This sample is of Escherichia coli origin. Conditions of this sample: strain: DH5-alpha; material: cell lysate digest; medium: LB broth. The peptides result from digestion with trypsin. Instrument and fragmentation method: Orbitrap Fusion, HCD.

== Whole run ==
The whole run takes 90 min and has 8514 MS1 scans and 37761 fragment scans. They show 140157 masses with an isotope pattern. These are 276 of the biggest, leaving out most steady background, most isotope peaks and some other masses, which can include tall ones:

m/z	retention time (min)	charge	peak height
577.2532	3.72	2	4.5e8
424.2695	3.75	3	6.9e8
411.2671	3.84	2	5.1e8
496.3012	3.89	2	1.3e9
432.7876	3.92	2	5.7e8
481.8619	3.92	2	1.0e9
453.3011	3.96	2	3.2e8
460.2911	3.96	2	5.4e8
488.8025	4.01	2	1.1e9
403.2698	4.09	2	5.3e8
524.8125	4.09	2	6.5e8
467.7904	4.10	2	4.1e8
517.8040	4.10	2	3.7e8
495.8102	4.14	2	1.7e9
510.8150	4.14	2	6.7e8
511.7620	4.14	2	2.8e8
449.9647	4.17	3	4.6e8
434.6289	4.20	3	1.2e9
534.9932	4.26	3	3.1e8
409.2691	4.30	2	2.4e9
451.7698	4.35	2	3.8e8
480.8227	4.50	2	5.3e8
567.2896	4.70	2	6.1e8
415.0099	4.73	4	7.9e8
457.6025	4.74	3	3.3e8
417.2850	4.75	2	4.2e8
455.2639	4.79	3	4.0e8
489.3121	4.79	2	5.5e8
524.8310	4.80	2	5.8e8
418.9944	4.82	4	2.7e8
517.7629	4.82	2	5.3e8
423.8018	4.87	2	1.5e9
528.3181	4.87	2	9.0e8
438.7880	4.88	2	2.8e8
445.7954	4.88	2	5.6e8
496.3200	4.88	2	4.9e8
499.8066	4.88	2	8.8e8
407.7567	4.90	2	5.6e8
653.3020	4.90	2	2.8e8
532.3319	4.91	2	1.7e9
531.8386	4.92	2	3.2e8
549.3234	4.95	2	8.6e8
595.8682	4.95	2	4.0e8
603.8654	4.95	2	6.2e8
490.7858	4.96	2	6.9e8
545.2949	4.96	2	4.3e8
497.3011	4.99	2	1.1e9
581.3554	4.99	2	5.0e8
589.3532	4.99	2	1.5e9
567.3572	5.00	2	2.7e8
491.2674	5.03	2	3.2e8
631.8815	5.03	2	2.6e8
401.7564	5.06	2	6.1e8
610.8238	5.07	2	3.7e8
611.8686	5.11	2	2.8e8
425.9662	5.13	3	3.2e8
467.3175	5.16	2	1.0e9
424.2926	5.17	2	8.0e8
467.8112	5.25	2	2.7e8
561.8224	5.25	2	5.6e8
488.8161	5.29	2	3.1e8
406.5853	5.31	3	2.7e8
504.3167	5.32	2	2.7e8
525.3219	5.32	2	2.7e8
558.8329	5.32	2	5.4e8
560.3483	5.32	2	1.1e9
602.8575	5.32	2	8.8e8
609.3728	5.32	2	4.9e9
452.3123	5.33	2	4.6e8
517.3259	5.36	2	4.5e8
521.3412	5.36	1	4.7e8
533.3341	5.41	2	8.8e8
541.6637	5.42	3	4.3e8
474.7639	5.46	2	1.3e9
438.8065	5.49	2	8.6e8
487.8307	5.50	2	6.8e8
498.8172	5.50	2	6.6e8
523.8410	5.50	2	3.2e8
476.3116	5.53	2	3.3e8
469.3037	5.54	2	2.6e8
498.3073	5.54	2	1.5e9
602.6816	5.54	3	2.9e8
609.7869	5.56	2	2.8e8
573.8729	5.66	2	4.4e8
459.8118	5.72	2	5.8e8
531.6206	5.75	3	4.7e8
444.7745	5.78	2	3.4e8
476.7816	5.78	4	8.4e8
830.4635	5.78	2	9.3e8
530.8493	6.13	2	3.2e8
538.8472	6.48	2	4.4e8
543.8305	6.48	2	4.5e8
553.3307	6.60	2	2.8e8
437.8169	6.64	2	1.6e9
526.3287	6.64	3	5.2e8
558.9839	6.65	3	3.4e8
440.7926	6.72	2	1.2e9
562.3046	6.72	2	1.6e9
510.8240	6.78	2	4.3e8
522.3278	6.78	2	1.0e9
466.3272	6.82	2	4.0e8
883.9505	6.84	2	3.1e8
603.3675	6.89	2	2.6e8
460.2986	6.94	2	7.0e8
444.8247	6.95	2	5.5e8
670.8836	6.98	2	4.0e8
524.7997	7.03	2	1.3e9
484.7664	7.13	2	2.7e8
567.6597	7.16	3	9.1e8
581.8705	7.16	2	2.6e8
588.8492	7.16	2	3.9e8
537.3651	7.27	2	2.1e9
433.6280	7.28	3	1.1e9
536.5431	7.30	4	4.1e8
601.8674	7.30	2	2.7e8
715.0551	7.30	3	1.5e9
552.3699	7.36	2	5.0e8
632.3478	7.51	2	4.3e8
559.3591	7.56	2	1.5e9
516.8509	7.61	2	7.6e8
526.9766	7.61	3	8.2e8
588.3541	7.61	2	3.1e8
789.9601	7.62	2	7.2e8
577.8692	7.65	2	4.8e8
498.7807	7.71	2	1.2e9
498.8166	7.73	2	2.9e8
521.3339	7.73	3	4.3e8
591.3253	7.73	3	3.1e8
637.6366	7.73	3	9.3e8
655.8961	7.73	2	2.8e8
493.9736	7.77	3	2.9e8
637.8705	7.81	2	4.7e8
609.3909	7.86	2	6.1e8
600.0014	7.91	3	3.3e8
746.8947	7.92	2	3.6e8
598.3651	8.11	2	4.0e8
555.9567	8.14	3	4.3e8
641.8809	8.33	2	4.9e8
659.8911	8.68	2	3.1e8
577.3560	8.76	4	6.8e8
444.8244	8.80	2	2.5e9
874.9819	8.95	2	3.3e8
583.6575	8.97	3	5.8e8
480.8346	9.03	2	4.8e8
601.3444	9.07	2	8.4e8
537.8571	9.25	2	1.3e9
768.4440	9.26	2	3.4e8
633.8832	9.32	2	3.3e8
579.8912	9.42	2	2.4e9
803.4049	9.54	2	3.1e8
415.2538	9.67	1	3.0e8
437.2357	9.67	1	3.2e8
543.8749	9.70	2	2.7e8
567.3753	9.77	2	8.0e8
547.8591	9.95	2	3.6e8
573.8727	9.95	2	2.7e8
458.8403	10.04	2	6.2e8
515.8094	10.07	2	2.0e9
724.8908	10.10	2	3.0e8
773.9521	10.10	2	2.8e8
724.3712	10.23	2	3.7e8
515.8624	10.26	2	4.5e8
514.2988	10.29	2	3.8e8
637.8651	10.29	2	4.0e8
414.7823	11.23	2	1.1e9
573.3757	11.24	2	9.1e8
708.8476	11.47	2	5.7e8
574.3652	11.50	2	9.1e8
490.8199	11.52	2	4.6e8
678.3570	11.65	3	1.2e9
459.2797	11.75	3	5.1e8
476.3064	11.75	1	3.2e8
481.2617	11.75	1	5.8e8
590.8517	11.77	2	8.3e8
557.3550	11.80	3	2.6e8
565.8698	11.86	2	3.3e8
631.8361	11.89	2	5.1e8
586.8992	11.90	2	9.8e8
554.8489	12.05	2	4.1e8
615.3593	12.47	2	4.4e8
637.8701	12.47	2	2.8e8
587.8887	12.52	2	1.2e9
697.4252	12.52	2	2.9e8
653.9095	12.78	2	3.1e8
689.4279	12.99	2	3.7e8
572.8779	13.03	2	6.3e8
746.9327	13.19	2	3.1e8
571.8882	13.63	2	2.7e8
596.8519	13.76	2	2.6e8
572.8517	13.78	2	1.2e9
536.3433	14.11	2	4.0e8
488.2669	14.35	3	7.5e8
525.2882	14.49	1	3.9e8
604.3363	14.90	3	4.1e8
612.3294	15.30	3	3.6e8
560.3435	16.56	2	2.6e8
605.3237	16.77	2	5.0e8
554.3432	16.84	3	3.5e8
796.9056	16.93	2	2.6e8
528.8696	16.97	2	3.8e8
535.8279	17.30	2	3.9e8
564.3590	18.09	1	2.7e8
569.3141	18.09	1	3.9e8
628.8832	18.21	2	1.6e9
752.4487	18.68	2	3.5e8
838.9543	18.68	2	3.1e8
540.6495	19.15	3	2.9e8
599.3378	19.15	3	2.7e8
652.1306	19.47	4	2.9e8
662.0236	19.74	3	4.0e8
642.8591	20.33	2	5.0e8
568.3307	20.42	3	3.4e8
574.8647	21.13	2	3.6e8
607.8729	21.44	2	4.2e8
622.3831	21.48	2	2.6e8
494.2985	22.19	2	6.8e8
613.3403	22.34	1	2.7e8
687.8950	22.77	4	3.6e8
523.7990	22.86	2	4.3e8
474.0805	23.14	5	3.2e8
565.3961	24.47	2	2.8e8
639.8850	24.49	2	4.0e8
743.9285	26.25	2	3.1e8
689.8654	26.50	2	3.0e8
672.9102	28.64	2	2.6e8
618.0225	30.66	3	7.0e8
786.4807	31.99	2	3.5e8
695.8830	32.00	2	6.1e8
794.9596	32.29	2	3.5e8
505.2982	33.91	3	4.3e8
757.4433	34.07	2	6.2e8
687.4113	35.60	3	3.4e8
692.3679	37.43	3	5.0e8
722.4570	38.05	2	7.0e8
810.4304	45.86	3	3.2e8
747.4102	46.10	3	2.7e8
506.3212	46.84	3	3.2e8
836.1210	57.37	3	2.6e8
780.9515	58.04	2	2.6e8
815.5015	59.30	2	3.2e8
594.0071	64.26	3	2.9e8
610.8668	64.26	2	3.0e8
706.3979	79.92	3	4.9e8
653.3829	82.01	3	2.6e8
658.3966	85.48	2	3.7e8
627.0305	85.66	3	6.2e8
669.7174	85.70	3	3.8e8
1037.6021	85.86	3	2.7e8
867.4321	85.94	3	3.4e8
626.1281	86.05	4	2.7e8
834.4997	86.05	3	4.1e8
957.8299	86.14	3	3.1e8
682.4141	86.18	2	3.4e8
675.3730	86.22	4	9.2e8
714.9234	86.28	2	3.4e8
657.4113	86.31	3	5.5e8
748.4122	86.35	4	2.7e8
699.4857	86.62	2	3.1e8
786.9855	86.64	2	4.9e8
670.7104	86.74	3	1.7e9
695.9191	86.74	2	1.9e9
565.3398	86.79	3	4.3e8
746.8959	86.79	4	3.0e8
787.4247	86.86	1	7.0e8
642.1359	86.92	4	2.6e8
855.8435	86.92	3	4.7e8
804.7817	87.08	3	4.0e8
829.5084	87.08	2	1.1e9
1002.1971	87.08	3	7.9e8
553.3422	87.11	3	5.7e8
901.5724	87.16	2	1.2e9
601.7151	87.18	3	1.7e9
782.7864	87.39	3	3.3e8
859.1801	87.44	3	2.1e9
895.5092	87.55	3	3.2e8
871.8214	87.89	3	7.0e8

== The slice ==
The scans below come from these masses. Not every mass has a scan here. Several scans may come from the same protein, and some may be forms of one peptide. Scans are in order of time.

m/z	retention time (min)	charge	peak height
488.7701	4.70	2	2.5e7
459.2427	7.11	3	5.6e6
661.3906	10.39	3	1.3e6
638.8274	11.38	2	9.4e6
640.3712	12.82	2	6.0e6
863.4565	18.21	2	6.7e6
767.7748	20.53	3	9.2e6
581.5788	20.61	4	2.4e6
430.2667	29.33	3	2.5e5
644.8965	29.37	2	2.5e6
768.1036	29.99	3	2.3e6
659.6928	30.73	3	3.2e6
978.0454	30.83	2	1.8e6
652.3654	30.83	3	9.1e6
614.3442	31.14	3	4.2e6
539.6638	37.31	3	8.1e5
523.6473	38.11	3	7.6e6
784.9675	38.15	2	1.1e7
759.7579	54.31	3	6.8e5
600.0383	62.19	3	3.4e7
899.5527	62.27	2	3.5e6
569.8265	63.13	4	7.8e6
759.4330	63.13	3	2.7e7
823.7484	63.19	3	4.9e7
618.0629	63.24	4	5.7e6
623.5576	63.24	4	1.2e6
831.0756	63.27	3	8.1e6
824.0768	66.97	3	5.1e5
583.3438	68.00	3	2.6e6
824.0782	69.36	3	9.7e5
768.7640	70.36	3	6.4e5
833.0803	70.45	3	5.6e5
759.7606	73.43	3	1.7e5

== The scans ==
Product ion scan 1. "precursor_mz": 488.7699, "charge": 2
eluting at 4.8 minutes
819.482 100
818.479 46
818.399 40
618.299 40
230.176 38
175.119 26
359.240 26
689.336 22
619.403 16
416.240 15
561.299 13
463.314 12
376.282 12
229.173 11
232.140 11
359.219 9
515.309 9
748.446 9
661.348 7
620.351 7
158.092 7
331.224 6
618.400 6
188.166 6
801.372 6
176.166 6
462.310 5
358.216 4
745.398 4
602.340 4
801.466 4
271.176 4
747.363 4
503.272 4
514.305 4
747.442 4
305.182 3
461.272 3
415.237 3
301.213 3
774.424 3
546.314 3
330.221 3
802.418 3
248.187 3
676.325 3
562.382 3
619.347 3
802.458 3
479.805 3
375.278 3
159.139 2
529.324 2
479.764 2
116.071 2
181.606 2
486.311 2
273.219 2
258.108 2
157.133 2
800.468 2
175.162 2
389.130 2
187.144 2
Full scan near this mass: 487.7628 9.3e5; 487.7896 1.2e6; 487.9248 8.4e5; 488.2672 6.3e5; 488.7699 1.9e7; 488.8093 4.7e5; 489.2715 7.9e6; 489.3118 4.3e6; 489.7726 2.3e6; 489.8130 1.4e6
Fragment ions: 175.119 [y1] | 359.240 [y3] | 561.299 [y5] | 676.325 [y6] | 416.240 [b2] | 503.272 [b3] | 618.299 [b4] | 689.336 [b5] | 802.418 [b6] | 158.092 [y1-NH3] | 271.176 [y2-NH3] | 774.424 [a6] | 479.764 [parent-H2O++] | 389.130 [DSDA internal]
Assignment: [+229.1629]-ADSDALR
Match probability: 0.98
From: Periplasmic serine endoprotease DegP (degP, P0C0V1)

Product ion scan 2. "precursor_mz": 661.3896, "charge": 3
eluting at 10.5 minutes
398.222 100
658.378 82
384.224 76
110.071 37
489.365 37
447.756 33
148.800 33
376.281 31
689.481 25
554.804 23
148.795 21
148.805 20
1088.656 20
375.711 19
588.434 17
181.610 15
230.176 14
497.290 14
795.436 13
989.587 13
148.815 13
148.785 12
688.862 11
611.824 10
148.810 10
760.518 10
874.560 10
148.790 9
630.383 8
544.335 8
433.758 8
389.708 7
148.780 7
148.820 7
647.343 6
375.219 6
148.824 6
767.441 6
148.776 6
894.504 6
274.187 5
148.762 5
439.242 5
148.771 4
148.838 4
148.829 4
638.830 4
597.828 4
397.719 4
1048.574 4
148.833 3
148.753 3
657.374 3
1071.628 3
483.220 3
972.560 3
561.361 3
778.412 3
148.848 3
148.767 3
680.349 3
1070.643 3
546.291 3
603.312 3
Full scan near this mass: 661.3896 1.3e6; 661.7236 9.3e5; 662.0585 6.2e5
Fragment ions: 376.281 [y1] | 489.365 [y2] | 588.434 [y3] | 689.481 [y4] | 760.518 [y5] | 874.560 [y6] | 989.587 [y7] | 1088.656 [y8] | 544.335 [b3] | 658.378 [b4] | 795.436 [b5] | 398.222 [b5++] | 894.504 [b6] | 447.756 [b6++] | 497.290 [b7++] | 554.804 [b8++] | 611.824 [b9++] | 647.343 [b10++] | 972.560 [y7-NH3] | 1070.643 [y8-H2O] | 1071.628 [y8-NH3] | 778.412 [b5-NH3] | 389.708 [b5-NH3++] | 439.242 [b6-NH3++] | 546.291 [b8-NH3++] | 603.312 [b9-NH3++] | 638.830 [b10-NH3++] | 688.862 [b11-H2O++] | 630.383 [a4] | 767.441 [a5] | 110.071 [immonium H]
Assignment: [+229.1629]-VTNNHVVDNATVIK[+229.1629]
Match probability: 0.99
From: Periplasmic serine endoprotease DegP (degP, P0C0V1)

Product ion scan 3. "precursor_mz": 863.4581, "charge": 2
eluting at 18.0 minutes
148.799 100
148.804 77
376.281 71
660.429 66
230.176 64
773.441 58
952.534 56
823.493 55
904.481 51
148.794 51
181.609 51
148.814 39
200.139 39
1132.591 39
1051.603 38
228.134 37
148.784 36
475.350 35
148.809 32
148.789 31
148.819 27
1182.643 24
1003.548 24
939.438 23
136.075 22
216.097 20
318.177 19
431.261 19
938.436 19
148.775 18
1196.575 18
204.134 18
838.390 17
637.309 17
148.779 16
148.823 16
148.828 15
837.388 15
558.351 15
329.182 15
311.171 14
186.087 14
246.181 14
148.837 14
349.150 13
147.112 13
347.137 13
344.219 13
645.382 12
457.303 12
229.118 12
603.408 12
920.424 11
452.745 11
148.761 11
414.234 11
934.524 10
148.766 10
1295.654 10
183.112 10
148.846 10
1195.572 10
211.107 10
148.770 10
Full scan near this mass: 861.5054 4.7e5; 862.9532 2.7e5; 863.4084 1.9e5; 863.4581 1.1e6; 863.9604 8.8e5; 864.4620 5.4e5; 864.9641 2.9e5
Fragment ions: 376.281 [y1] | 475.350 [y2] | 603.408 [y3] | 660.429 [y4] | 823.493 [y5] | 952.534 [y6] | 1051.603 [y7] | 1182.643 [y8] | 228.134 [b2] | 329.182 [b3] | 934.524 [y6-H2O] | 211.107 [b2-NH3] | 311.171 [b3-H2O] | 200.139 [a2] | 347.137 [SQM internal] | 349.150 [YGQ internal] | 136.075 [immonium Y]
Assignment: NLTSQMVEYGQVK[+229.1629]
Match probability: 0.99
From: Periplasmic serine endoprotease DegP (degP, P0C0V1)

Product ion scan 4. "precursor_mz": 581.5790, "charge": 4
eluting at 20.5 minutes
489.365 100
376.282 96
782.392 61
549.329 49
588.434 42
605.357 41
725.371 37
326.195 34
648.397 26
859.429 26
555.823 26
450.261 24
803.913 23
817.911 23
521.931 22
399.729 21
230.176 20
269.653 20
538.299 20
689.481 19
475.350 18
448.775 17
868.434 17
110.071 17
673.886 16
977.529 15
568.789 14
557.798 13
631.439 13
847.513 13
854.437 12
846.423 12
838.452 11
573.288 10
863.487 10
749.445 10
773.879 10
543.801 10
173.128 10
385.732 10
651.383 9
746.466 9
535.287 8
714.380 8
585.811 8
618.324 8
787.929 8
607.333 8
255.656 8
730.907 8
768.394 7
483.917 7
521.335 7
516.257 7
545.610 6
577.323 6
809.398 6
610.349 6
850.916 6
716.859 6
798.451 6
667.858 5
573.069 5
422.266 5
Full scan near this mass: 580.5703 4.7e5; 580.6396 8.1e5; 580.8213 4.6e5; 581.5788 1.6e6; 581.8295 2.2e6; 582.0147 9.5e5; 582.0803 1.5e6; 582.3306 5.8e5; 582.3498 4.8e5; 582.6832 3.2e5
Relative to scan 2, the neutral mass is about 341.14 Da heavier. The peaks in common include scan 2's y1, y2, y3 and y4. Shifted by that mass, divided by the ion's charge: scan 2's b8++ to 725.371 (b11++ here), b9++ to 782.392 (b12++ here), b10++ to 817.911 (b13++ here).
Fragment ions: 376.282 [y1] | 489.365 [y2] | 588.434 [y3] | 689.481 [y4] | 555.823 [y8++] | 605.357 [y9++] | 673.886 [y10++] | 730.907 [y11++] | 787.929 [y12++] | 838.452 [y13++] | 450.261 [b2] | 549.329 [b3] | 648.397 [b4] | 749.445 [b5] | 863.487 [b6] | 977.529 [b7] | 557.798 [b8++] | 607.333 [b9++] | 725.371 [b11++] | 782.392 [b12++] | 817.911 [b13++] | 868.434 [b14++] | 716.859 [b11-NH3++] | 773.879 [b12-NH3++] | 809.398 [b13-NH3++] | 859.429 [b14-H2O++] | 422.266 [a2] | 521.335 [a3] | 577.323 [parent-NH3++++] | 110.071 [immonium H]
Assignment: [+229.1629]-GYVVTNNHVVDNATVIK[+229.1629] + a sodium ion in place of a proton (+21.982 Da) (site open)
Match probability: 0.90
From: Periplasmic serine endoprotease DegP (degP, P0C0V1)

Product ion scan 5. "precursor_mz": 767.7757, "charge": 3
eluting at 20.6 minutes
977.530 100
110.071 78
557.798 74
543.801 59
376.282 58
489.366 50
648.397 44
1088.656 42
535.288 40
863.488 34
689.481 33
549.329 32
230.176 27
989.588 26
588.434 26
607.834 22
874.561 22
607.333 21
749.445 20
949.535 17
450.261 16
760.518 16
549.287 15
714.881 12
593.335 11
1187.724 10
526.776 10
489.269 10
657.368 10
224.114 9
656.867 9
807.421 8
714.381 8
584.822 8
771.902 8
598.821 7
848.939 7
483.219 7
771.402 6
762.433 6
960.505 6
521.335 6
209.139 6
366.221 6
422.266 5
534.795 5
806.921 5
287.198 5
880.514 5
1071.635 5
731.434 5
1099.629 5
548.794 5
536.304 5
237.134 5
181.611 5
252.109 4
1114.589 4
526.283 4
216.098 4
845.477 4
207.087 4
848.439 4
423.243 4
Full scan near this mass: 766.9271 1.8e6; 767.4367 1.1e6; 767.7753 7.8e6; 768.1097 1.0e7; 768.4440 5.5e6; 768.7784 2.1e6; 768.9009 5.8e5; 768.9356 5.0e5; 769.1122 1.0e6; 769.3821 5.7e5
Against scan 4, the neutral mass is about 21.98 Da lighter. The peaks in common include that scan's b6, b7, b8++, b9++, y1, y2, y3 and y4. Shifted by that mass, divided by the ion's charge: that scan's b11++ to 714.381, b12++ to 771.402, b13++ to 806.921.
Fragment ions: 376.282 [y1] | 489.366 [y2] | 588.434 [y3] | 689.481 [y4] | 760.518 [y5] | 874.561 [y6] | 989.588 [y7] | 1088.656 [y8] | 1187.724 [y9] | 450.261 [b2] | 549.329 [b3] | 648.397 [b4] | 749.445 [b5] | 863.488 [b6] | 977.530 [b7] | 1114.589 [b8] | 557.798 [b8++] | 607.333 [b9++] | 656.867 [b10++] | 714.381 [b11++] | 771.402 [b12++] | 806.921 [b13++] | 1071.635 [y8-NH3] | 731.434 [b5-H2O] | 845.477 [b6-H2O] | 960.505 [b7-NH3] | 548.794 [b8-H2O++] | 549.287 [b8-NH3++] | 598.821 [b9-NH3++] | 848.439 [b14-H2O++] | 848.939 [b14-NH3++] | 422.266 [a2] | 521.335 [a3] | 949.535 [a7] | 209.139 [HV-CO internal] | 216.098 [TN internal] | 224.114 [NH-CO internal] | 237.134 [HV internal] | 252.109 [NH internal] | 110.071 [immonium H] | 607.834 [b9++ isotope] | 657.368 [b10++ isotope] | 714.881 [b11++ isotope] | 771.902 [b12++ isotope] | 807.421 [b13++ isotope]
Assignment: [+229.1629]-GYVVTNNHVVDNATVIK[+229.1629]
Match probability: 0.99
From: Periplasmic serine endoprotease DegP (degP, P0C0V1)

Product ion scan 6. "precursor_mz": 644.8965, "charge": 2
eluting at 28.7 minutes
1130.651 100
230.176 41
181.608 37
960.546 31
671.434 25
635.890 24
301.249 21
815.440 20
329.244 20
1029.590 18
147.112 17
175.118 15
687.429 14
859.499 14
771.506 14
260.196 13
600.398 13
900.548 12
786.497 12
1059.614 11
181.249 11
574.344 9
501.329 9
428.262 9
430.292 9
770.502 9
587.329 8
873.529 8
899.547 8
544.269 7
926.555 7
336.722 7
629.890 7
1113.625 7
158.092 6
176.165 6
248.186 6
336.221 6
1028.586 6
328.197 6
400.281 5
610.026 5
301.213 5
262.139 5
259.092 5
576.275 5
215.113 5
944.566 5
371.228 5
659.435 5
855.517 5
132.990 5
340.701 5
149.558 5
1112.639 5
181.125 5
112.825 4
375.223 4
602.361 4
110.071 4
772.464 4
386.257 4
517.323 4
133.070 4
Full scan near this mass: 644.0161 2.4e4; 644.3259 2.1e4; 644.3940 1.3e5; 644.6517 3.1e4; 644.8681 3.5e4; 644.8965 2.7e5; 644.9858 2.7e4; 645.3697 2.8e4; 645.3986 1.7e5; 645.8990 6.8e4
Fragment ions: 175.118 [y1] | 602.361 [y6] | 772.464 [y8] | 859.499 [y9] | 960.546 [y10] | 329.244 [b1] | 430.292 [b2] | 517.323 [b3] | 574.344 [b4] | 687.429 [b5] | 786.497 [b6] | 873.529 [b7] | 944.566 [b8] | 158.092 [y1-NH3] | 215.113 [y2-NH3] | 328.197 [y3-NH3] | 855.517 [b7-H2O] | 926.555 [b8-H2O] | 301.249 [a1] | 659.435 [a5] | 635.890 [parent-H2O++] | 371.228 [IVSA internal]
Assignment: [+229.1629]-VTSGIVSALGR
Match probability: 0.99
From: Periplasmic serine endoprotease DegP (degP, P0C0V1)

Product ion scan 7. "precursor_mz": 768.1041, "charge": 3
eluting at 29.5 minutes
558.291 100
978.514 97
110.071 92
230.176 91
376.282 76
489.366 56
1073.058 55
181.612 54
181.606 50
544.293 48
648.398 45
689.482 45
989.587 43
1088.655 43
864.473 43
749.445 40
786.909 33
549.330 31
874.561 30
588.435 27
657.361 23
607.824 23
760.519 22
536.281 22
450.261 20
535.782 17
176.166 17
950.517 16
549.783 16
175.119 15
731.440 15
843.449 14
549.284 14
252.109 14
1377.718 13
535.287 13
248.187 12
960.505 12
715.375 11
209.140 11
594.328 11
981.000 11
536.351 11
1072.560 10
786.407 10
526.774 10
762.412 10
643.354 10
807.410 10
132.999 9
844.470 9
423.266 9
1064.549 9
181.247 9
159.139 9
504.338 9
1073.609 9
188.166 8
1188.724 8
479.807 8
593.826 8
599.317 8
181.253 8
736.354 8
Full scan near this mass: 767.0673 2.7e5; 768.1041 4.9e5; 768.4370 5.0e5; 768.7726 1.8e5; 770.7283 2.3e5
Against scan 5, this peptide measures about 0.99 Da heavier. Recurring here: that scan's y1, y2, y3, y4, y5, y6, y7 and y8. Shifted by that mass, divided by the ion's charge: that scan's b6 to 864.473, b7 to 978.514, b8++ to 558.291, b9++ to 607.824, b10++ to 657.361.
Fragment ions: 376.282 [y1] | 489.366 [y2] | 588.435 [y3] | 689.482 [y4] | 760.519 [y5] | 874.561 [y6] | 989.587 [y7] | 1088.655 [y8] | 450.261 [b2] | 549.330 [b3] | 648.398 [b4] | 749.445 [b5] | 864.473 [b6] | 978.514 [b7] | 558.291 [b8++] | 607.824 [b9++] | 657.361 [b10++] | 807.410 [b13++] | 731.440 [b5-H2O] | 960.505 [b7-H2O] | 549.284 [b8-H2O++] | 549.783 [b8-NH3++] | 599.317 [b9-NH3++] | 950.517 [a7] | 252.109 [NH internal] | 110.071 [immonium H]
Assignment: [+229.1629]-GYVVTN[+0.9840]NHVVDNATVIK[+229.1629]
Match probability: 0.95
From: Periplasmic serine endoprotease DegP (degP, P0C0V1)

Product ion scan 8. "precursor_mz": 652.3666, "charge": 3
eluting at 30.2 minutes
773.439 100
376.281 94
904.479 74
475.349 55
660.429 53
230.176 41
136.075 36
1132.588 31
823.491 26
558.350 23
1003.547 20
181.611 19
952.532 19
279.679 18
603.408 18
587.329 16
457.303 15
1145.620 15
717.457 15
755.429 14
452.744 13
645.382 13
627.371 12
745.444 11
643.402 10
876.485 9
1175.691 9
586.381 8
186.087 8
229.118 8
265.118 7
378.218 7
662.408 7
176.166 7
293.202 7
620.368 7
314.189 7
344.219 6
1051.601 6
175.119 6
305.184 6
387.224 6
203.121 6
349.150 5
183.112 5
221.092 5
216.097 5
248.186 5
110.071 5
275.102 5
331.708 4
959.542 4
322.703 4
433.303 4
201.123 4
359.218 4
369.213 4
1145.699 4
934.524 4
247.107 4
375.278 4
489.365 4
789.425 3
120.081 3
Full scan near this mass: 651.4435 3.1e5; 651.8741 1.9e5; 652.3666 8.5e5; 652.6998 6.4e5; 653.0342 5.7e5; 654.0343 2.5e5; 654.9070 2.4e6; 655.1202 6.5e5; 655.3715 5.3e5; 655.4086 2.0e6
Compared with scan 3, the neutral mass is about 229.18 Da heavier. The peaks in common include that scan's y1, y2, y3, y4, y5, y6 and y7. Moved by the same mass: scan 3's b2 to 457.303, b3 to 558.350.
Fragment ions: 376.281 [y1] | 475.349 [y2] | 603.408 [y3] | 660.429 [y4] | 823.491 [y5] | 952.532 [y6] | 1051.601 [y7] | 344.219 [b1] | 457.303 [b2] | 558.350 [b3] | 645.382 [b4] | 773.439 [b5] | 904.479 [b6] | 1003.547 [b7] | 1132.588 [b8] | 586.381 [y3-NH3] | 643.402 [y4-NH3] | 934.524 [y6-H2O] | 627.371 [b4-H2O] | 755.429 [b5-H2O] | 745.444 [a5] | 876.485 [a6] | 186.087 [GQ internal] | 201.123 [VE-CO internal] | 216.097 [SQ internal] | 221.092 [YG internal] | 229.118 [VE internal] | 136.075 [immonium Y]
Assignment: [+229.1629]-NLTSQMVEYGQVK[+229.1629]
Match probability: 0.99
From: Periplasmic serine endoprotease DegP (degP, P0C0V1)

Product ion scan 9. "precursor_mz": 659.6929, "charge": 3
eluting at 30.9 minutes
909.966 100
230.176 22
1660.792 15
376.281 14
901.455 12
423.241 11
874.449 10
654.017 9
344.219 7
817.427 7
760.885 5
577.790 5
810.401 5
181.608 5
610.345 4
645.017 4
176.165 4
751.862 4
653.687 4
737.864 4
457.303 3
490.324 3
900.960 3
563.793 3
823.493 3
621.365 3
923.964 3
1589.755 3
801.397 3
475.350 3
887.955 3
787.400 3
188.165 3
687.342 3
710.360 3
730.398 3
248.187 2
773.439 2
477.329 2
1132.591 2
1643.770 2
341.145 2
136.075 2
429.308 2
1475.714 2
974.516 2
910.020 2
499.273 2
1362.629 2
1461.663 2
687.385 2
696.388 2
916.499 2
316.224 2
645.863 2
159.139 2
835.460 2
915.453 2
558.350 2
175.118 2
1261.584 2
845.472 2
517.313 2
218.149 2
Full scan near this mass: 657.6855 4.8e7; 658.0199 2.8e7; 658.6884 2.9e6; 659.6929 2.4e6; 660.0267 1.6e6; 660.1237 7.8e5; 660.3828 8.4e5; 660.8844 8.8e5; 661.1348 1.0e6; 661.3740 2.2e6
Fragment ions: -
Assignment: unassigned

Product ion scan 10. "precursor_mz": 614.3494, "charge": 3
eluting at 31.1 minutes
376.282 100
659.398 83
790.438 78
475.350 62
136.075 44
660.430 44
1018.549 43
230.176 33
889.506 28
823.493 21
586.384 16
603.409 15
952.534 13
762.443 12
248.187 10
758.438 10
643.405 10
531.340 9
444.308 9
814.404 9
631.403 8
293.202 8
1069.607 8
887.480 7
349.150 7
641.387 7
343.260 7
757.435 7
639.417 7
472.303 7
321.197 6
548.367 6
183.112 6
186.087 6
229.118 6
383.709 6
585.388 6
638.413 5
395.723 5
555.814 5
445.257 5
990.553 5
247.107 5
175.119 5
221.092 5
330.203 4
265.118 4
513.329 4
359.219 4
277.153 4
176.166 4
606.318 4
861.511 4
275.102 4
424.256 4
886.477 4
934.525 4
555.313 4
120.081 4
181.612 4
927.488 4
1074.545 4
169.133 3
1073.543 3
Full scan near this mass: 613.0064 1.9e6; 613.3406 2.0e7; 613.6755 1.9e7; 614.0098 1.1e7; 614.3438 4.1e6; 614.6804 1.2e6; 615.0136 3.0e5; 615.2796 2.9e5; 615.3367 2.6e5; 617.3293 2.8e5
Compared with scan 8, the neutral mass is about 114.05 Da lighter. Shared peaks include scan 8's y1, y2, y3, y4, y5 and y6. Moved by the same mass: that scan's b2 to 343.260 (b1 here), b3 to 444.308 (b2 here), b4 to 531.340 (b3 here), b5 to 659.398 (b4 here), b6 to 790.438 (b5 here).
Fragment ions: 376.282 [y1] | 475.350 [y2] | 603.409 [y3] | 660.430 [y4] | 823.493 [y5] | 952.534 [y6] | 343.260 [b1] | 444.308 [b2] | 531.340 [b3] | 659.398 [b4] | 790.438 [b5] | 889.506 [b6] | 1018.549 [b7] | 586.384 [y3-NH3] | 643.405 [y4-NH3] | 934.525 [y6-H2O] | 513.329 [b3-H2O] | 641.387 [b4-H2O] | 631.403 [a4] | 762.443 [a5] | 861.511 [a6] | 990.553 [a7] | 186.087 [GQ internal] | 136.075 [immonium Y]
Assignment: [+229.1629]-LTSQMVEYGQVK[+229.1629]
Match probability: 0.99
From: Periplasmic serine endoprotease DegP (degP, P0C0V1)

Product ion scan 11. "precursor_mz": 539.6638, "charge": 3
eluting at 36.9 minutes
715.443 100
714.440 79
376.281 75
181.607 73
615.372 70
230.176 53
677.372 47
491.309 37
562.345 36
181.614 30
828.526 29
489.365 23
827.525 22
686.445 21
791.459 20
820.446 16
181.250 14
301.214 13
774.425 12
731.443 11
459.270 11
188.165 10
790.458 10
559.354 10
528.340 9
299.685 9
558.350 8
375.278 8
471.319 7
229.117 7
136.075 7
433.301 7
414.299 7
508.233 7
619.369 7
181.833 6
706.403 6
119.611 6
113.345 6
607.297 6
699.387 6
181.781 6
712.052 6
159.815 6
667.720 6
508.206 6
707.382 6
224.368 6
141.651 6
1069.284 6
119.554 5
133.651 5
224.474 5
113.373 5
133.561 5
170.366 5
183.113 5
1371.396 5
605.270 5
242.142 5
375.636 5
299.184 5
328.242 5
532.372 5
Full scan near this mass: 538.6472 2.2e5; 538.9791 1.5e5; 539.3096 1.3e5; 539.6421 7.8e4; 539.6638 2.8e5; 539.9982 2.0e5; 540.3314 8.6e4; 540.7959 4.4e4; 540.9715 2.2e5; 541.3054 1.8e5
Fragment ions: 376.281 [y1] | 491.309 [y2] | 562.345 [y3] | 677.372 [y4] | 790.458 [y5] | 301.214 [b1] | 414.299 [b2] | 471.319 [b3] | 558.350 [b4] | 615.372 [b5] | 714.440 [b6] | 827.525 [b7] | 686.445 [a6]
Assignment: [+229.1629]-ALGSGVIIDADK[+229.1629]
Match probability: 0.99
From: Periplasmic serine endoprotease DegP (degP, P0C0V1)

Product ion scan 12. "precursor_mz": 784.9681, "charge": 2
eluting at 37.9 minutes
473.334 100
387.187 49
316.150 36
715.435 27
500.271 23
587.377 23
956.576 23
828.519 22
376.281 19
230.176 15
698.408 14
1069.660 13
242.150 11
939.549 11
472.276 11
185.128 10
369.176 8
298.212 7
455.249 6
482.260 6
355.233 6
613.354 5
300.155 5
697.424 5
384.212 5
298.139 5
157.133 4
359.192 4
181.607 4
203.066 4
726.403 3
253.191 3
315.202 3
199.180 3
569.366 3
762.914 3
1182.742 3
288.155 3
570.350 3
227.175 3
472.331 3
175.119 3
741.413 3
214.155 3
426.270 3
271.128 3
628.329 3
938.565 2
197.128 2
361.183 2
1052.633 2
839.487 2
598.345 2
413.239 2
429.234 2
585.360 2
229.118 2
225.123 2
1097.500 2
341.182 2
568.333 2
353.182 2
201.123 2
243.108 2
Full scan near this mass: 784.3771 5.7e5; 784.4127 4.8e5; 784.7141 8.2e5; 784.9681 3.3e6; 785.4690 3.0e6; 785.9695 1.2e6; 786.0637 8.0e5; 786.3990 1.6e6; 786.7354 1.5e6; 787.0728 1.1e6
Fragment ions: 376.281 [y1] | 473.334 [y2] | 587.377 [y3] | 715.435 [y4] | 828.519 [y5] | 956.576 [y6] | 1069.660 [y7] | 1182.742 [y8] | 203.066 [b2] | 316.150 [b3] | 387.187 [b4] | 500.271 [b5] | 613.354 [b6] | 741.413 [b7] | 569.366 [y3-H2O] | 570.350 [y3-NH3] | 697.424 [y4-H2O] | 698.408 [y4-NH3] | 939.549 [y6-NH3] | 1052.633 [y7-NH3] | 298.139 [b3-H2O] | 369.176 [b4-H2O] | 482.260 [b5-H2O] | 288.155 [a3] | 359.192 [a4] | 472.276 [a5] | 585.360 [a6] | 157.133 [IA-CO internal] | 185.128 [IA internal] | 199.180 [LI-CO internal] | 201.123 [DI-CO internal] | 214.155 [IQ-CO internal] | 227.175 [LI internal] | 229.118 [DI internal] | 242.150 [IQ internal] | 243.108 [QN internal] | 298.212 [IAL internal] | 300.155 [DIA internal] | 355.233 [LIQ internal] | 413.239 [DIAL internal] | 426.270 [ALIQ internal]
Assignment: SDIALIQIQNPK[+229.1629]
Match probability: 0.99
From: Periplasmic serine endoprotease DegP (degP, P0C0V1)

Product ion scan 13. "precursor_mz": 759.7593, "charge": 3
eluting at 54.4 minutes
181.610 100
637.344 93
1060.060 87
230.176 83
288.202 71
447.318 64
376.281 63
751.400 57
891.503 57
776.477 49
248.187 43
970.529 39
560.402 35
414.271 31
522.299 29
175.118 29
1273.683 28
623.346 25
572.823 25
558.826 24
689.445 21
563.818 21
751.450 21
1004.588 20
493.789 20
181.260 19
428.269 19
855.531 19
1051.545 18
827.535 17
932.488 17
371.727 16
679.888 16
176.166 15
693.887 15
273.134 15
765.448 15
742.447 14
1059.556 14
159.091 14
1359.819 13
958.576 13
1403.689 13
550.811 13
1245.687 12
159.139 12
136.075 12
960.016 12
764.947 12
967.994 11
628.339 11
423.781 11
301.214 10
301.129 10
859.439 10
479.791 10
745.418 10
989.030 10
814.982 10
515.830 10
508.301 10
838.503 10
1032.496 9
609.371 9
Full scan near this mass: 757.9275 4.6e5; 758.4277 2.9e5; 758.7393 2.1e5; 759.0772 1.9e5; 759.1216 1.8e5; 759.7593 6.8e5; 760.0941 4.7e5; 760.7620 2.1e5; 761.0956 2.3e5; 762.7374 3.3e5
Fragment ions: 376.281 [y1] | 447.318 [y2] | 560.402 [y3] | 689.445 [y4] | 776.477 [y5] | 891.503 [y6] | 1004.588 [y7] | 742.447 [b5] | 371.727 [b5++] | 855.531 [b6] | 428.269 [b6++] | 493.789 [b7++] | 522.299 [b8++] | 572.823 [b9++] | 1273.683 [b10] | 637.344 [b10++] | 693.887 [b11++] | 751.400 [b12++] | 859.439 [b14++] | 838.503 [b6-NH3] | 563.818 [b9-H2O++] | 628.339 [b10-H2O++] | 827.535 [a6] | 1245.687 [a10]
Assignment: [+229.1629]-RGELGIMGTELN[+0.9840]SELAK[+229.1629]
Match probability: 0.99
From: Periplasmic serine endoprotease DegP (degP, P0C0V1)

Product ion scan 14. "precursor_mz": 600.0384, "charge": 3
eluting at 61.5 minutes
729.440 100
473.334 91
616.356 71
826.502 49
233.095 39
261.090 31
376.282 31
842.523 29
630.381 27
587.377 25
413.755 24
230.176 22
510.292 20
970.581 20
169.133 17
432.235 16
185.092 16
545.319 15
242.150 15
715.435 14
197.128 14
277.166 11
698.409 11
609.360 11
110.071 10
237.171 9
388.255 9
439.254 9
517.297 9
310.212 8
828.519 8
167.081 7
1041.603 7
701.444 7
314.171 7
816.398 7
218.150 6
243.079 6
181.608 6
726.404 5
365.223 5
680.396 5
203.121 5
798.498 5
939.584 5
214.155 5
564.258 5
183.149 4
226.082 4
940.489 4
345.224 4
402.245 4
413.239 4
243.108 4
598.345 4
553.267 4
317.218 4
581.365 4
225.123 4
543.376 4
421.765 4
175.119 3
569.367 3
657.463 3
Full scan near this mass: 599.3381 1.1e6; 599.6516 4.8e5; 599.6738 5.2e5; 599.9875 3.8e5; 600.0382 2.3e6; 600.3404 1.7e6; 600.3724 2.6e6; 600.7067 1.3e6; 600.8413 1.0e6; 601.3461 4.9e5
Against scan 12, this peptide measures about 229.17 Da heavier. Shared peaks include that scan's y1, y2, y3, y4 and y5. Shifted by that mass: scan 12's b2 to 432.235, b3 to 545.319, b4 to 616.356, b5 to 729.440, b6 to 842.523.
Fragment ions: 376.282 [y1] | 473.334 [y2] | 237.171 [y2++] | 587.377 [y3] | 715.435 [y4] | 828.519 [y5] | 432.235 [b2] | 545.319 [b3] | 616.356 [b4] | 729.440 [b5] | 842.523 [b6] | 970.581 [b7] | 569.367 [y3-H2O] | 698.409 [y4-NH3] | 598.345 [b4-H2O] | 701.444 [a5] | 243.108 [QN internal]
Assignment: [+229.1629]-SDIALIQIQNPK[+229.1629]
Match probability: 0.99
From: Periplasmic serine endoprotease DegP (degP, P0C0V1)

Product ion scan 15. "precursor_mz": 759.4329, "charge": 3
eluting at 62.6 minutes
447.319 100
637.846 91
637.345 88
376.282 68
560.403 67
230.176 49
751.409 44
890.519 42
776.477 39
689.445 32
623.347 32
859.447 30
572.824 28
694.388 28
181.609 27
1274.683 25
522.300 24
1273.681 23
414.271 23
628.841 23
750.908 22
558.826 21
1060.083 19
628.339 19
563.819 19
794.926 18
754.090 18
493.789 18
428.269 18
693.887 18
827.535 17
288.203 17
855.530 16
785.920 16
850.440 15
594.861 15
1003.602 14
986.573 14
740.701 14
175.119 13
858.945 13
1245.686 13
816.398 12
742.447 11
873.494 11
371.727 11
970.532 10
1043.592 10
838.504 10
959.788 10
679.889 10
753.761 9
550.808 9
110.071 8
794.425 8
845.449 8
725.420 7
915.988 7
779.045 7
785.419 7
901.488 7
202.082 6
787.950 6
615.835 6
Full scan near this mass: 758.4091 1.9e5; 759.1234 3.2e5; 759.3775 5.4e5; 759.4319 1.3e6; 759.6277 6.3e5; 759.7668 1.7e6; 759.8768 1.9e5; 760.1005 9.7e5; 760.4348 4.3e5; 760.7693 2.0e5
Against scan 13, the neutral mass is about 0.98 Da lighter. Recurring here: scan 13's b10, b10++, b11++, y1, y2, y3, y4 and y5. Moved by the same mass, divided by the ion's charge: that scan's b12++ to 750.908, b14++ to 858.945, y6 to 890.519, y7 to 1003.602.
Fragment ions: 376.282 [y1] | 447.319 [y2] | 560.403 [y3] | 689.445 [y4] | 776.477 [y5] | 890.519 [y6] | 1003.602 [y7] | 742.447 [b5] | 371.727 [b5++] | 855.530 [b6] | 428.269 [b6++] | 986.573 [b7] | 493.789 [b7++] | 1043.592 [b8] | 522.300 [b8++] | 572.824 [b9++] | 1273.681 [b10] | 637.345 [b10++] | 693.887 [b11++] | 750.908 [b12++] | 794.425 [b13++] | 858.945 [b14++] | 873.494 [y6-NH3] | 725.420 [b5-NH3] | 838.504 [b6-NH3] | 563.819 [b9-H2O++] | 628.339 [b10-H2O++] | 628.841 [b10-NH3++] | 785.419 [b13-H2O++] | 785.920 [b13-NH3++] | 850.440 [b14-NH3++] | 827.535 [a6] | 1245.686 [a10] | 753.761 [parent-NH3+++] | 202.082 [NS internal] | 637.846 [b10++ isotope] | 694.388 [b11++ isotope] | 754.090 [parent-NH3+++ isotope] | 1274.683 [b10 isotope]
Assignment: [+229.1629]-RGELGIMGTELNSELAK[+229.1629]
Match probability: 0.99
From: Periplasmic serine endoprotease DegP (degP, P0C0V1)

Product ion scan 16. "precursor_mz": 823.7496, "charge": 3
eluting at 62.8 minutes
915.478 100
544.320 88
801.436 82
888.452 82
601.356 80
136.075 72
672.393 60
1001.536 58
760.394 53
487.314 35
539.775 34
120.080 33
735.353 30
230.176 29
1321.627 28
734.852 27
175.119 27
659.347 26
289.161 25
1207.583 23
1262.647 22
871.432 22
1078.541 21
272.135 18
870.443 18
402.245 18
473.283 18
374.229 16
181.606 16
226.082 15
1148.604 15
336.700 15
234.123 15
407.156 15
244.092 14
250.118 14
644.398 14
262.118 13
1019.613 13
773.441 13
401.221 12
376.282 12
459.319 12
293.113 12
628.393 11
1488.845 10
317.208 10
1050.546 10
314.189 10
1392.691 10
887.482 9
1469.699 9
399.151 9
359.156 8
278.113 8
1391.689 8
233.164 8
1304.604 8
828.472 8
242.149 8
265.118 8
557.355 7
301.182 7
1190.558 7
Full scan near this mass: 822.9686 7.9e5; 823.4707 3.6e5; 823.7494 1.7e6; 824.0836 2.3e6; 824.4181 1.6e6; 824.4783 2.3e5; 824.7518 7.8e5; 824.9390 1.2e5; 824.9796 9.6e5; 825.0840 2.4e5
Fragment ions: 175.119 [y1] | 289.161 [y2] | 402.245 [y3] | 473.283 [y4] | 544.320 [y5] | 659.347 [y6] | 760.394 [y7] | 888.452 [y8] | 1001.536 [y9] | 1148.604 [y10] | 1262.647 [y11] | 1391.689 [y12] | 601.356 [b4] | 672.393 [b5] | 801.436 [b6] | 915.478 [b7] | 1078.541 [b8] | 1207.583 [b9] | 1321.627 [b10] | 272.135 [y2-NH3] | 870.443 [y8-H2O] | 871.432 [y8-NH3] | 1190.558 [b9-NH3] | 1304.604 [b10-NH3] | 887.482 [a7] | 1050.546 [a8] | 226.082 [EN-H2O internal] | 234.123 [NF-CO internal] | 242.149 [IQ internal] | 244.092 [EN internal] | 250.118 [NY-CO internal] | 262.118 [NF internal] | 265.118 [YE-CO internal] | 278.113 [NY internal] | 293.113 [YE internal] | 359.156 [TDAA internal] | 407.156 [ENY internal] | 120.080 [immonium F] | 136.075 [immonium Y] | 1392.691 [y12 isotope]
Assignment: [+229.1629]-SGLNAENYENFIQTDAAINR
Match probability: 0.99
From: Periplasmic serine endoprotease DegP (degP, P0C0V1)

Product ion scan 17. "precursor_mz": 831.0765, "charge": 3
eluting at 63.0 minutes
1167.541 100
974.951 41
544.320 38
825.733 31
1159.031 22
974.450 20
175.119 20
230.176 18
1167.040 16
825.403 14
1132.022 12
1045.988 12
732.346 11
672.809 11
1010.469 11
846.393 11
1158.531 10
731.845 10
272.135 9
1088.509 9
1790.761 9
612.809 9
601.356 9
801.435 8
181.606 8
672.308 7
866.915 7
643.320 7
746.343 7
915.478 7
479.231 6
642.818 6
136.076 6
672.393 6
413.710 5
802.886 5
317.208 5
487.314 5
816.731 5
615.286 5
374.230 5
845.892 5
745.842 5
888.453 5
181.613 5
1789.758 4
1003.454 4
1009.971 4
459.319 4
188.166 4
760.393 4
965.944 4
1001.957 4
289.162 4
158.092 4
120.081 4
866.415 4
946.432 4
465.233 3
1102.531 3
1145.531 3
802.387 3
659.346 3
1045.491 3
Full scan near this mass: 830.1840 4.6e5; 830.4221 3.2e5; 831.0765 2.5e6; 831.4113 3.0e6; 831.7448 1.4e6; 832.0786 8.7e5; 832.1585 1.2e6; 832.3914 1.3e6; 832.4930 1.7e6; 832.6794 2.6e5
Against scan 16, this peptide measures about 21.98 Da heavier. The peaks in common include that scan's b6, b7, y1, y2, y5, y6, y7 and y8.
Fragment ions: 175.119 [y1] | 289.162 [y2] | 544.320 [y5] | 659.346 [y6] | 760.393 [y7] | 888.453 [y8] | 845.892 [y14++] | 317.208 [b1] | 374.230 [b2] | 487.314 [b3] | 601.356 [b4] | 672.393 [b5] | 801.435 [b6] | 915.478 [b7] | 158.092 [y1-NH3] | 272.135 [y2-NH3] | 459.319 [a3] | 825.403 [parent-NH3+++] | 120.081 [immonium F] | 136.076 [immonium Y] | 825.733 [parent-NH3+++ isotope]
Assignment: [+229.1629]-SGLNAENYENFIQTDAAINR plus a sodium ion in place of a proton (+21.982 Da), site not determined
Match probability: 0.90
From: Periplasmic serine endoprotease DegP (degP, P0C0V1)

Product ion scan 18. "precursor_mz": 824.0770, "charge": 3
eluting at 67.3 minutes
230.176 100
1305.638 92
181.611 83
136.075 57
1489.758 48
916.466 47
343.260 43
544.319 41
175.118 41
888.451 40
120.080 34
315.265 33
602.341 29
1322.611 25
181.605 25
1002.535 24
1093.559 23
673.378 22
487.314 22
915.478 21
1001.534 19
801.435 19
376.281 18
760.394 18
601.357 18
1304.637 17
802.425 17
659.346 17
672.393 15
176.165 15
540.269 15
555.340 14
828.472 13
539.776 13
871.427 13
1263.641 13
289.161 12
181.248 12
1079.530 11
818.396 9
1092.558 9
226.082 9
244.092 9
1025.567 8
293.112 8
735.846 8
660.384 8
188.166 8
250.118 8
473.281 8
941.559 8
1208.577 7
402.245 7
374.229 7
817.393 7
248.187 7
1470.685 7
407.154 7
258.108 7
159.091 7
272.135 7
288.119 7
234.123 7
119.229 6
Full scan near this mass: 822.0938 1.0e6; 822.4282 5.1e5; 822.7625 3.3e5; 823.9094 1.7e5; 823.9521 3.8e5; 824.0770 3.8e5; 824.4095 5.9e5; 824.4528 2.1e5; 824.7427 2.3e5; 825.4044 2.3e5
Fragment ions: 175.118 [y1] | 289.161 [y2] | 402.245 [y3] | 473.281 [y4] | 544.319 [y5] | 659.346 [y6] | 760.394 [y7] | 888.451 [y8] | 1001.534 [y9] | 374.229 [b2] | 487.314 [b3] | 601.357 [b4] | 672.393 [b5] | 801.435 [b6] | 916.466 [b7] | 1079.530 [b8] | 1208.577 [b9] | 1322.611 [b10] | 272.135 [y2-NH3] | 871.427 [y8-NH3] | 818.396 [parent-NH3+++] | 258.108 [DAA internal] | 288.119 [TDA internal] | 407.154 [YEN internal] | 120.080 [immonium F] | 136.075 [immonium Y] | 1002.535 [y9 isotope]
Assignment: [+229.1629]-SGLNAEN[+0.9840]YENFIQTDAAINR
Match probability: 0.50
Other possibilities: [+229.1629]-SGLNAENYEN[+0.9840]FIQTDAAINR (0.25); [+229.1629]-SGLN[+0.9840]AENYENFIQTDAAINR (0.20)
From: Periplasmic serine endoprotease DegP (degP, P0C0V1)

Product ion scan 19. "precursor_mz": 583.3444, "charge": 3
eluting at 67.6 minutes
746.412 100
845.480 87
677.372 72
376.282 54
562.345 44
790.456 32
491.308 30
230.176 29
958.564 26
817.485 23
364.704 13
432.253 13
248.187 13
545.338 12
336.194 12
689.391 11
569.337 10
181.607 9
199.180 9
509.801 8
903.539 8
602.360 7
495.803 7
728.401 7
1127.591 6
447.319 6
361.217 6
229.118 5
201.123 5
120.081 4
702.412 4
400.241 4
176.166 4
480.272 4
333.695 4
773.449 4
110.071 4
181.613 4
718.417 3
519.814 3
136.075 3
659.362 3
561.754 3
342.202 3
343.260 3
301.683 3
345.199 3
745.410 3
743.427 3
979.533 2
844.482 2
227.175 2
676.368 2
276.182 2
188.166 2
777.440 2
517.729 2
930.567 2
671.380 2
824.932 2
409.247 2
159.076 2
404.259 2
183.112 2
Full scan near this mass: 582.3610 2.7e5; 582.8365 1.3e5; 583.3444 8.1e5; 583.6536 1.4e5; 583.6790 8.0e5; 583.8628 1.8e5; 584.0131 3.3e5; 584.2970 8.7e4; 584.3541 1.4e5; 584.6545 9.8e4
Against scan 11, the neutral mass is about 131.04 Da heavier. Recurring here: scan 11's y1, y2, y3, y4 and y5. Moved by the same mass: scan 11's b1 to 432.253 (b2 here), b2 to 545.338 (b3 here), b3 to 602.360 (b4 here), b4 to 689.391 (b5 here), b5 to 746.412 (b6 here).
Fragment ions: 376.282 [y1] | 491.308 [y2] | 562.345 [y3] | 677.372 [y4] | 790.456 [y5] | 903.539 [y6] | 361.217 [b1] | 432.253 [b2] | 545.338 [b3] | 602.360 [b4] | 689.391 [b5] | 746.412 [b6] | 845.480 [b7] | 958.564 [b8] | 659.362 [y4-H2O] | 671.380 [b5-H2O] | 728.401 [b6-H2O] | 404.259 [a2] | 718.417 [a6] | 817.485 [a7] | 930.567 [a8] | 199.180 [II-CO internal] | 227.175 [II internal]
Assignment: [+229.1629]-MALGSGVIIDADK[+229.1629]
Match probability: 0.99
From: Periplasmic serine endoprotease DegP (degP, P0C0V1)

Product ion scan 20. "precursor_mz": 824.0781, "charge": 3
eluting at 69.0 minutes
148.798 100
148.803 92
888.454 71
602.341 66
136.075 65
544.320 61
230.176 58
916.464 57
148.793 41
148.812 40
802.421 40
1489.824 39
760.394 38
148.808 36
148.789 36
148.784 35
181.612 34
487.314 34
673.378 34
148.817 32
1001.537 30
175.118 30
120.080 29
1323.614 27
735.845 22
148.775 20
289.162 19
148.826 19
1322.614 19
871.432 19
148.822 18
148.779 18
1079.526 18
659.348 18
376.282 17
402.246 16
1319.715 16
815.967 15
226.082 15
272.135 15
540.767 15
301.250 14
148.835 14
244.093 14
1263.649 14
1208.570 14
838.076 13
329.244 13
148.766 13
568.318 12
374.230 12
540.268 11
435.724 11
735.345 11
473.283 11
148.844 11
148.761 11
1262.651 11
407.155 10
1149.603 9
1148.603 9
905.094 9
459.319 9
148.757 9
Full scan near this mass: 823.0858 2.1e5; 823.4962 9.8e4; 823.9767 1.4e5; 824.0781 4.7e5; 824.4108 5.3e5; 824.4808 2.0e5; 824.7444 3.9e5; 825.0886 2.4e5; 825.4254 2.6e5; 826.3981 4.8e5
Relative to scan 16, the neutral mass is about 0.99 Da heavier. Recurring here: scan 16's y4, y5, y6, y7, y8, y9, y10 and y11. Moved by the same mass: scan 16's b4 to 602.341, b5 to 673.378, b6 to 802.421, b7 to 916.464, b8 to 1079.526.
Fragment ions: 175.118 [y1] | 289.162 [y2] | 402.246 [y3] | 473.283 [y4] | 544.320 [y5] | 659.348 [y6] | 760.394 [y7] | 888.454 [y8] | 1001.537 [y9] | 1148.603 [y10] | 1262.651 [y11] | 374.230 [b2] | 487.314 [b3] | 602.341 [b4] | 673.378 [b5] | 802.421 [b6] | 916.464 [b7] | 1079.526 [b8] | 1208.570 [b9] | 1322.614 [b10] | 272.135 [y2-NH3] | 871.432 [y8-NH3] | 435.724 [y8-H2O++] | 459.319 [a3] | 226.082 [EN-H2O internal] | 244.093 [EN internal] | 407.155 [ENY internal] | 120.080 [immonium F] | 136.075 [immonium Y] | 1149.603 [y10 isotope] | 1263.649 [y11 isotope] | 1323.614 [b10 isotope]
Assignment: [+229.1629]-SGLN[+0.9840]AENYENFIQTDAAINR
Match probability: 0.99
From: Periplasmic serine endoprotease DegP (degP, P0C0V1)

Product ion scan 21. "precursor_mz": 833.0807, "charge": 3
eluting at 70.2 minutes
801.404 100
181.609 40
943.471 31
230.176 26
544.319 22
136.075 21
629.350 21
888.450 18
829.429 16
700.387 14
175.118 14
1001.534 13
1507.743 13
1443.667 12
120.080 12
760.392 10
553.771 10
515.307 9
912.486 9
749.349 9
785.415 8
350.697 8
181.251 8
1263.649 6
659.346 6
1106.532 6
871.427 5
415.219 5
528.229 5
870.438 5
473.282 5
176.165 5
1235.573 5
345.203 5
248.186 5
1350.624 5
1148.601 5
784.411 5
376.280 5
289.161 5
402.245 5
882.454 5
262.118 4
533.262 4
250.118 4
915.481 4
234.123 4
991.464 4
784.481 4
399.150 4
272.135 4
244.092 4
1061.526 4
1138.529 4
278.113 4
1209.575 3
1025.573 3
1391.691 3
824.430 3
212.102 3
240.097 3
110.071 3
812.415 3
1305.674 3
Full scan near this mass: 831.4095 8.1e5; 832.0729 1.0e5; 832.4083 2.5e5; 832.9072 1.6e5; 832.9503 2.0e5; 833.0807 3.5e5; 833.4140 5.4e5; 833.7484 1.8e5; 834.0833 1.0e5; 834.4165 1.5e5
Relative to scan 16, the neutral mass is about 27.99 Da heavier. Shared peaks include scan 16's y4, y5, y6, y7, y8, y9, y10 and y12. Moved by the same mass: that scan's b4 to 629.350, b5 to 700.387, b6 to 829.429, b7 to 943.471, b8 to 1106.532.
Fragment ions: 175.118 [y1] | 289.161 [y2] | 402.245 [y3] | 473.282 [y4] | 544.319 [y5] | 659.346 [y6] | 760.392 [y7] | 888.450 [y8] | 1001.534 [y9] | 1148.601 [y10] | 1391.691 [y12] | 515.307 [b3] | 629.350 [b4] | 700.387 [b5] | 829.429 [b6] | 943.471 [b7] | 1106.532 [b8] | 1235.573 [b9] | 272.135 [y2-NH3] | 870.438 [y8-H2O] | 871.427 [y8-NH3] | 234.123 [NF-CO internal] | 244.092 [EN internal] | 250.118 [NY-CO internal] | 262.118 [NF internal] | 278.113 [NY internal] | 120.080 [immonium F] | 136.075 [immonium Y]
Assignment: [+229.1629]-S[+27.9949]GLNAENYENFIQTDAAINR
Match probability: 0.90
From: Periplasmic serine endoprotease DegP (degP, P0C0V1)

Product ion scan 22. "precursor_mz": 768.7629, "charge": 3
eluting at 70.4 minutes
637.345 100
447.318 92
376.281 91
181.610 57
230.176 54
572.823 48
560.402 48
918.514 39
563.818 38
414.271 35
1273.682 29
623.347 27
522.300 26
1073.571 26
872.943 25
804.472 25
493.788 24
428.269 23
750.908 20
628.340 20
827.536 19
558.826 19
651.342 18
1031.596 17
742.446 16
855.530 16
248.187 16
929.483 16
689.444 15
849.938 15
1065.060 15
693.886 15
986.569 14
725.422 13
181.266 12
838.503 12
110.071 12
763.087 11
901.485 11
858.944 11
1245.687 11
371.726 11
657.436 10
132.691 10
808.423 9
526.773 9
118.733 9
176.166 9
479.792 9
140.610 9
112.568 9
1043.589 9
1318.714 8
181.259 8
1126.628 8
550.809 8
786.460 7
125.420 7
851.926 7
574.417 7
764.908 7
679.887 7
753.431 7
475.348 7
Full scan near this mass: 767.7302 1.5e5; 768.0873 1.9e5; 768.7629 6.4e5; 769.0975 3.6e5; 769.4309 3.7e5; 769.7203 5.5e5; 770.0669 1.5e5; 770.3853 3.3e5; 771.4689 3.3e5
Relative to scan 15, the neutral mass is about 27.99 Da heavier. The peaks in common include that scan's b10, b10++, b11++, b12++, y1, y2, y3 and y4. Shifted by that mass, divided by the ion's charge: scan 15's b13++ to 808.423, b14++ to 872.943, y5 to 804.472, y6 to 918.514, y7 to 1031.596.
Fragment ions: 376.281 [y1] | 447.318 [y2] | 560.402 [y3] | 689.444 [y4] | 804.472 [y5] | 918.514 [y6] | 1031.596 [y7] | 1318.714 [y10] | 742.446 [b5] | 371.726 [b5++] | 855.530 [b6] | 428.269 [b6++] | 986.569 [b7] | 493.788 [b7++] | 1043.589 [b8] | 522.300 [b8++] | 572.823 [b9++] | 1273.682 [b10] | 637.345 [b10++] | 693.886 [b11++] | 750.908 [b12++] | 808.423 [b13++] | 872.943 [b14++] | 929.483 [b15++] | 786.460 [y5-H2O] | 901.485 [y6-NH3] | 651.342 [y10-NH3++] | 725.422 [b5-NH3] | 838.503 [b6-NH3] | 1126.628 [b9-H2O] | 563.818 [b9-H2O++] | 628.340 [b10-H2O++] | 827.536 [a6] | 1245.687 [a10] | 763.087 [parent-NH3+++]
Assignment: [+229.1629]-RGELGIMGTELNS[+27.9949]ELAK[+229.1629]
Match probability: 0.90
From: Periplasmic serine endoprotease DegP (degP, P0C0V1)

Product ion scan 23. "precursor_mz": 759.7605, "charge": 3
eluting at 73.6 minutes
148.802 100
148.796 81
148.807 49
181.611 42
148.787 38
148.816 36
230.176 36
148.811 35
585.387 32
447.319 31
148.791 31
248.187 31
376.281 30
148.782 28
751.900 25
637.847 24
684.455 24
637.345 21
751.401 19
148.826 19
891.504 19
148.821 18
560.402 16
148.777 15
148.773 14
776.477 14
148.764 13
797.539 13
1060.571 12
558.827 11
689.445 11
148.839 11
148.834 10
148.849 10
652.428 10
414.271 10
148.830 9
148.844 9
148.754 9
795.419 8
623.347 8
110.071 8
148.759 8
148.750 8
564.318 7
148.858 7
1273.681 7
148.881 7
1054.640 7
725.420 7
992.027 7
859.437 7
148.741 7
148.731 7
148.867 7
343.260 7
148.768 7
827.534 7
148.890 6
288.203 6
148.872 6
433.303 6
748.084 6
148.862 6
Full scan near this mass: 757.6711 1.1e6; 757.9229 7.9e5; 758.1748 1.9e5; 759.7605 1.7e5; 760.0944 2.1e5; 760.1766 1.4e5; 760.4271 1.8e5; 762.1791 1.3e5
Same precursor as scan 13, but 19 min later. The peaks in common include that scan's b12++, b14++, y1, y2, y3, y4, y5 and y6.
Fragment ions: 376.281 [y1] | 447.319 [y2] | 560.402 [y3] | 689.445 [y4] | 776.477 [y5] | 891.504 [y6] | 1273.681 [b10] | 637.345 [b10++] | 751.401 [b12++] | 859.437 [b14++] | 637.847 [y10-NH3++] | 725.420 [b5-NH3] | 564.318 [b9-NH3++] | 751.900 [b12++ isotope]
Assignment: [+229.1629]-RGELGIMGTELN[+0.9840]SELAK[+229.1629]
Match probability: 0.90
From: Periplasmic serine endoprotease DegP (degP, P0C0V1)

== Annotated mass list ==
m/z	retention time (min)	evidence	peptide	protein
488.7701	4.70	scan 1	[+229.1629]-ADSDALR	degP
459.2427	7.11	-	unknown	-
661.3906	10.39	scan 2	[+229.1629]-VTNNHVVDNATVIK[+229.1629]	degP
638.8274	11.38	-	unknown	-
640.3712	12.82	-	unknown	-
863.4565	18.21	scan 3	NLTSQMVEYGQVK[+229.1629]	degP
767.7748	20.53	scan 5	[+229.1629]-GYVVTNNHVVDNATVIK[+229.1629]	degP
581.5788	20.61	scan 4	[+229.1629]-GYVVTNNHVVDNATVIK[+229.1629] with a sodium ion in place of a proton (+21.982 Da); the site is not settled	degP
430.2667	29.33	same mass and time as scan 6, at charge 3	[+229.1629]-VTSGIVSALGR	degP
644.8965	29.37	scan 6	[+229.1629]-VTSGIVSALGR	degP
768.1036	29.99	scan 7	[+229.1629]-GYVVTN[+0.9840]NHVVDNATVIK[+229.1629]	degP
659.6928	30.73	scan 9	unknown	-
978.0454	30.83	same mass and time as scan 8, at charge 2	[+229.1629]-NLTSQMVEYGQVK[+229.1629]	degP
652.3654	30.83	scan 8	[+229.1629]-NLTSQMVEYGQVK[+229.1629]	degP
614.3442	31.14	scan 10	[+229.1629]-LTSQMVEYGQVK[+229.1629]	degP
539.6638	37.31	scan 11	[+229.1629]-ALGSGVIIDADK[+229.1629]	degP
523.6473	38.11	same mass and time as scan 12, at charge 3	SDIALIQIQNPK[+229.1629]	degP
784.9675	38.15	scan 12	SDIALIQIQNPK[+229.1629]	degP
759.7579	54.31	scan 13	[+229.1629]-RGELGIMGTELN[+0.9840]SELAK[+229.1629]	degP
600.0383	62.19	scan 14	[+229.1629]-SDIALIQIQNPK[+229.1629]	degP
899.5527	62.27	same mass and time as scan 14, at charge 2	[+229.1629]-SDIALIQIQNPK[+229.1629]	degP
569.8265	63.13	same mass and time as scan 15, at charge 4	[+229.1629]-RGELGIMGTELNSELAK[+229.1629]	degP
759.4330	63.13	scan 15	[+229.1629]-RGELGIMGTELNSELAK[+229.1629]	degP
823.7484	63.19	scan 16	[+229.1629]-SGLNAENYENFIQTDAAINR	degP
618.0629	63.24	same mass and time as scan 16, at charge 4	[+229.1629]-SGLNAENYENFIQTDAAINR	degP
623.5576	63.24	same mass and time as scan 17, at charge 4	[+229.1629]-SGLNAENYENFIQTDAAINR + a sodium ion in place of a proton (+21.982 Da) (site open)	degP
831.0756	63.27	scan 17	[+229.1629]-SGLNAENYENFIQTDAAINR, carrying a sodium ion in place of a proton (+21.982 Da) at an undetermined site	degP
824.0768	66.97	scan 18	[+229.1629]-SGLNAEN[+0.9840]YENFIQTDAAINR (site uncertain)	degP
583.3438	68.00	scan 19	[+229.1629]-MALGSGVIIDADK[+229.1629]	degP
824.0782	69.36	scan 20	[+229.1629]-SGLN[+0.9840]AENYENFIQTDAAINR	degP
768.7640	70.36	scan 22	[+229.1629]-RGELGIMGTELNS[+27.9949]ELAK[+229.1629]	degP
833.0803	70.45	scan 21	[+229.1629]-S[+27.9949]GLNAENYENFIQTDAAINR	degP
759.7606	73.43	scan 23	[+229.1629]-RGELGIMGTELN[+0.9840]SELAK[+229.1629]	degP

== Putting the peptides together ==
- Scans 1, 2, 3, 4, 5, 6, 7, 8, 10, 11, 12, 13, 14, 15, 16, 17, 18, 19, 20, 21, 22 and 23: 11 peptides of Periplasmic serine endoprotease DegP (degP, P0C0V1). These scans cover residues 111-140, 160-171, 179-185, 203-233 and 275-304 of its 474 residues.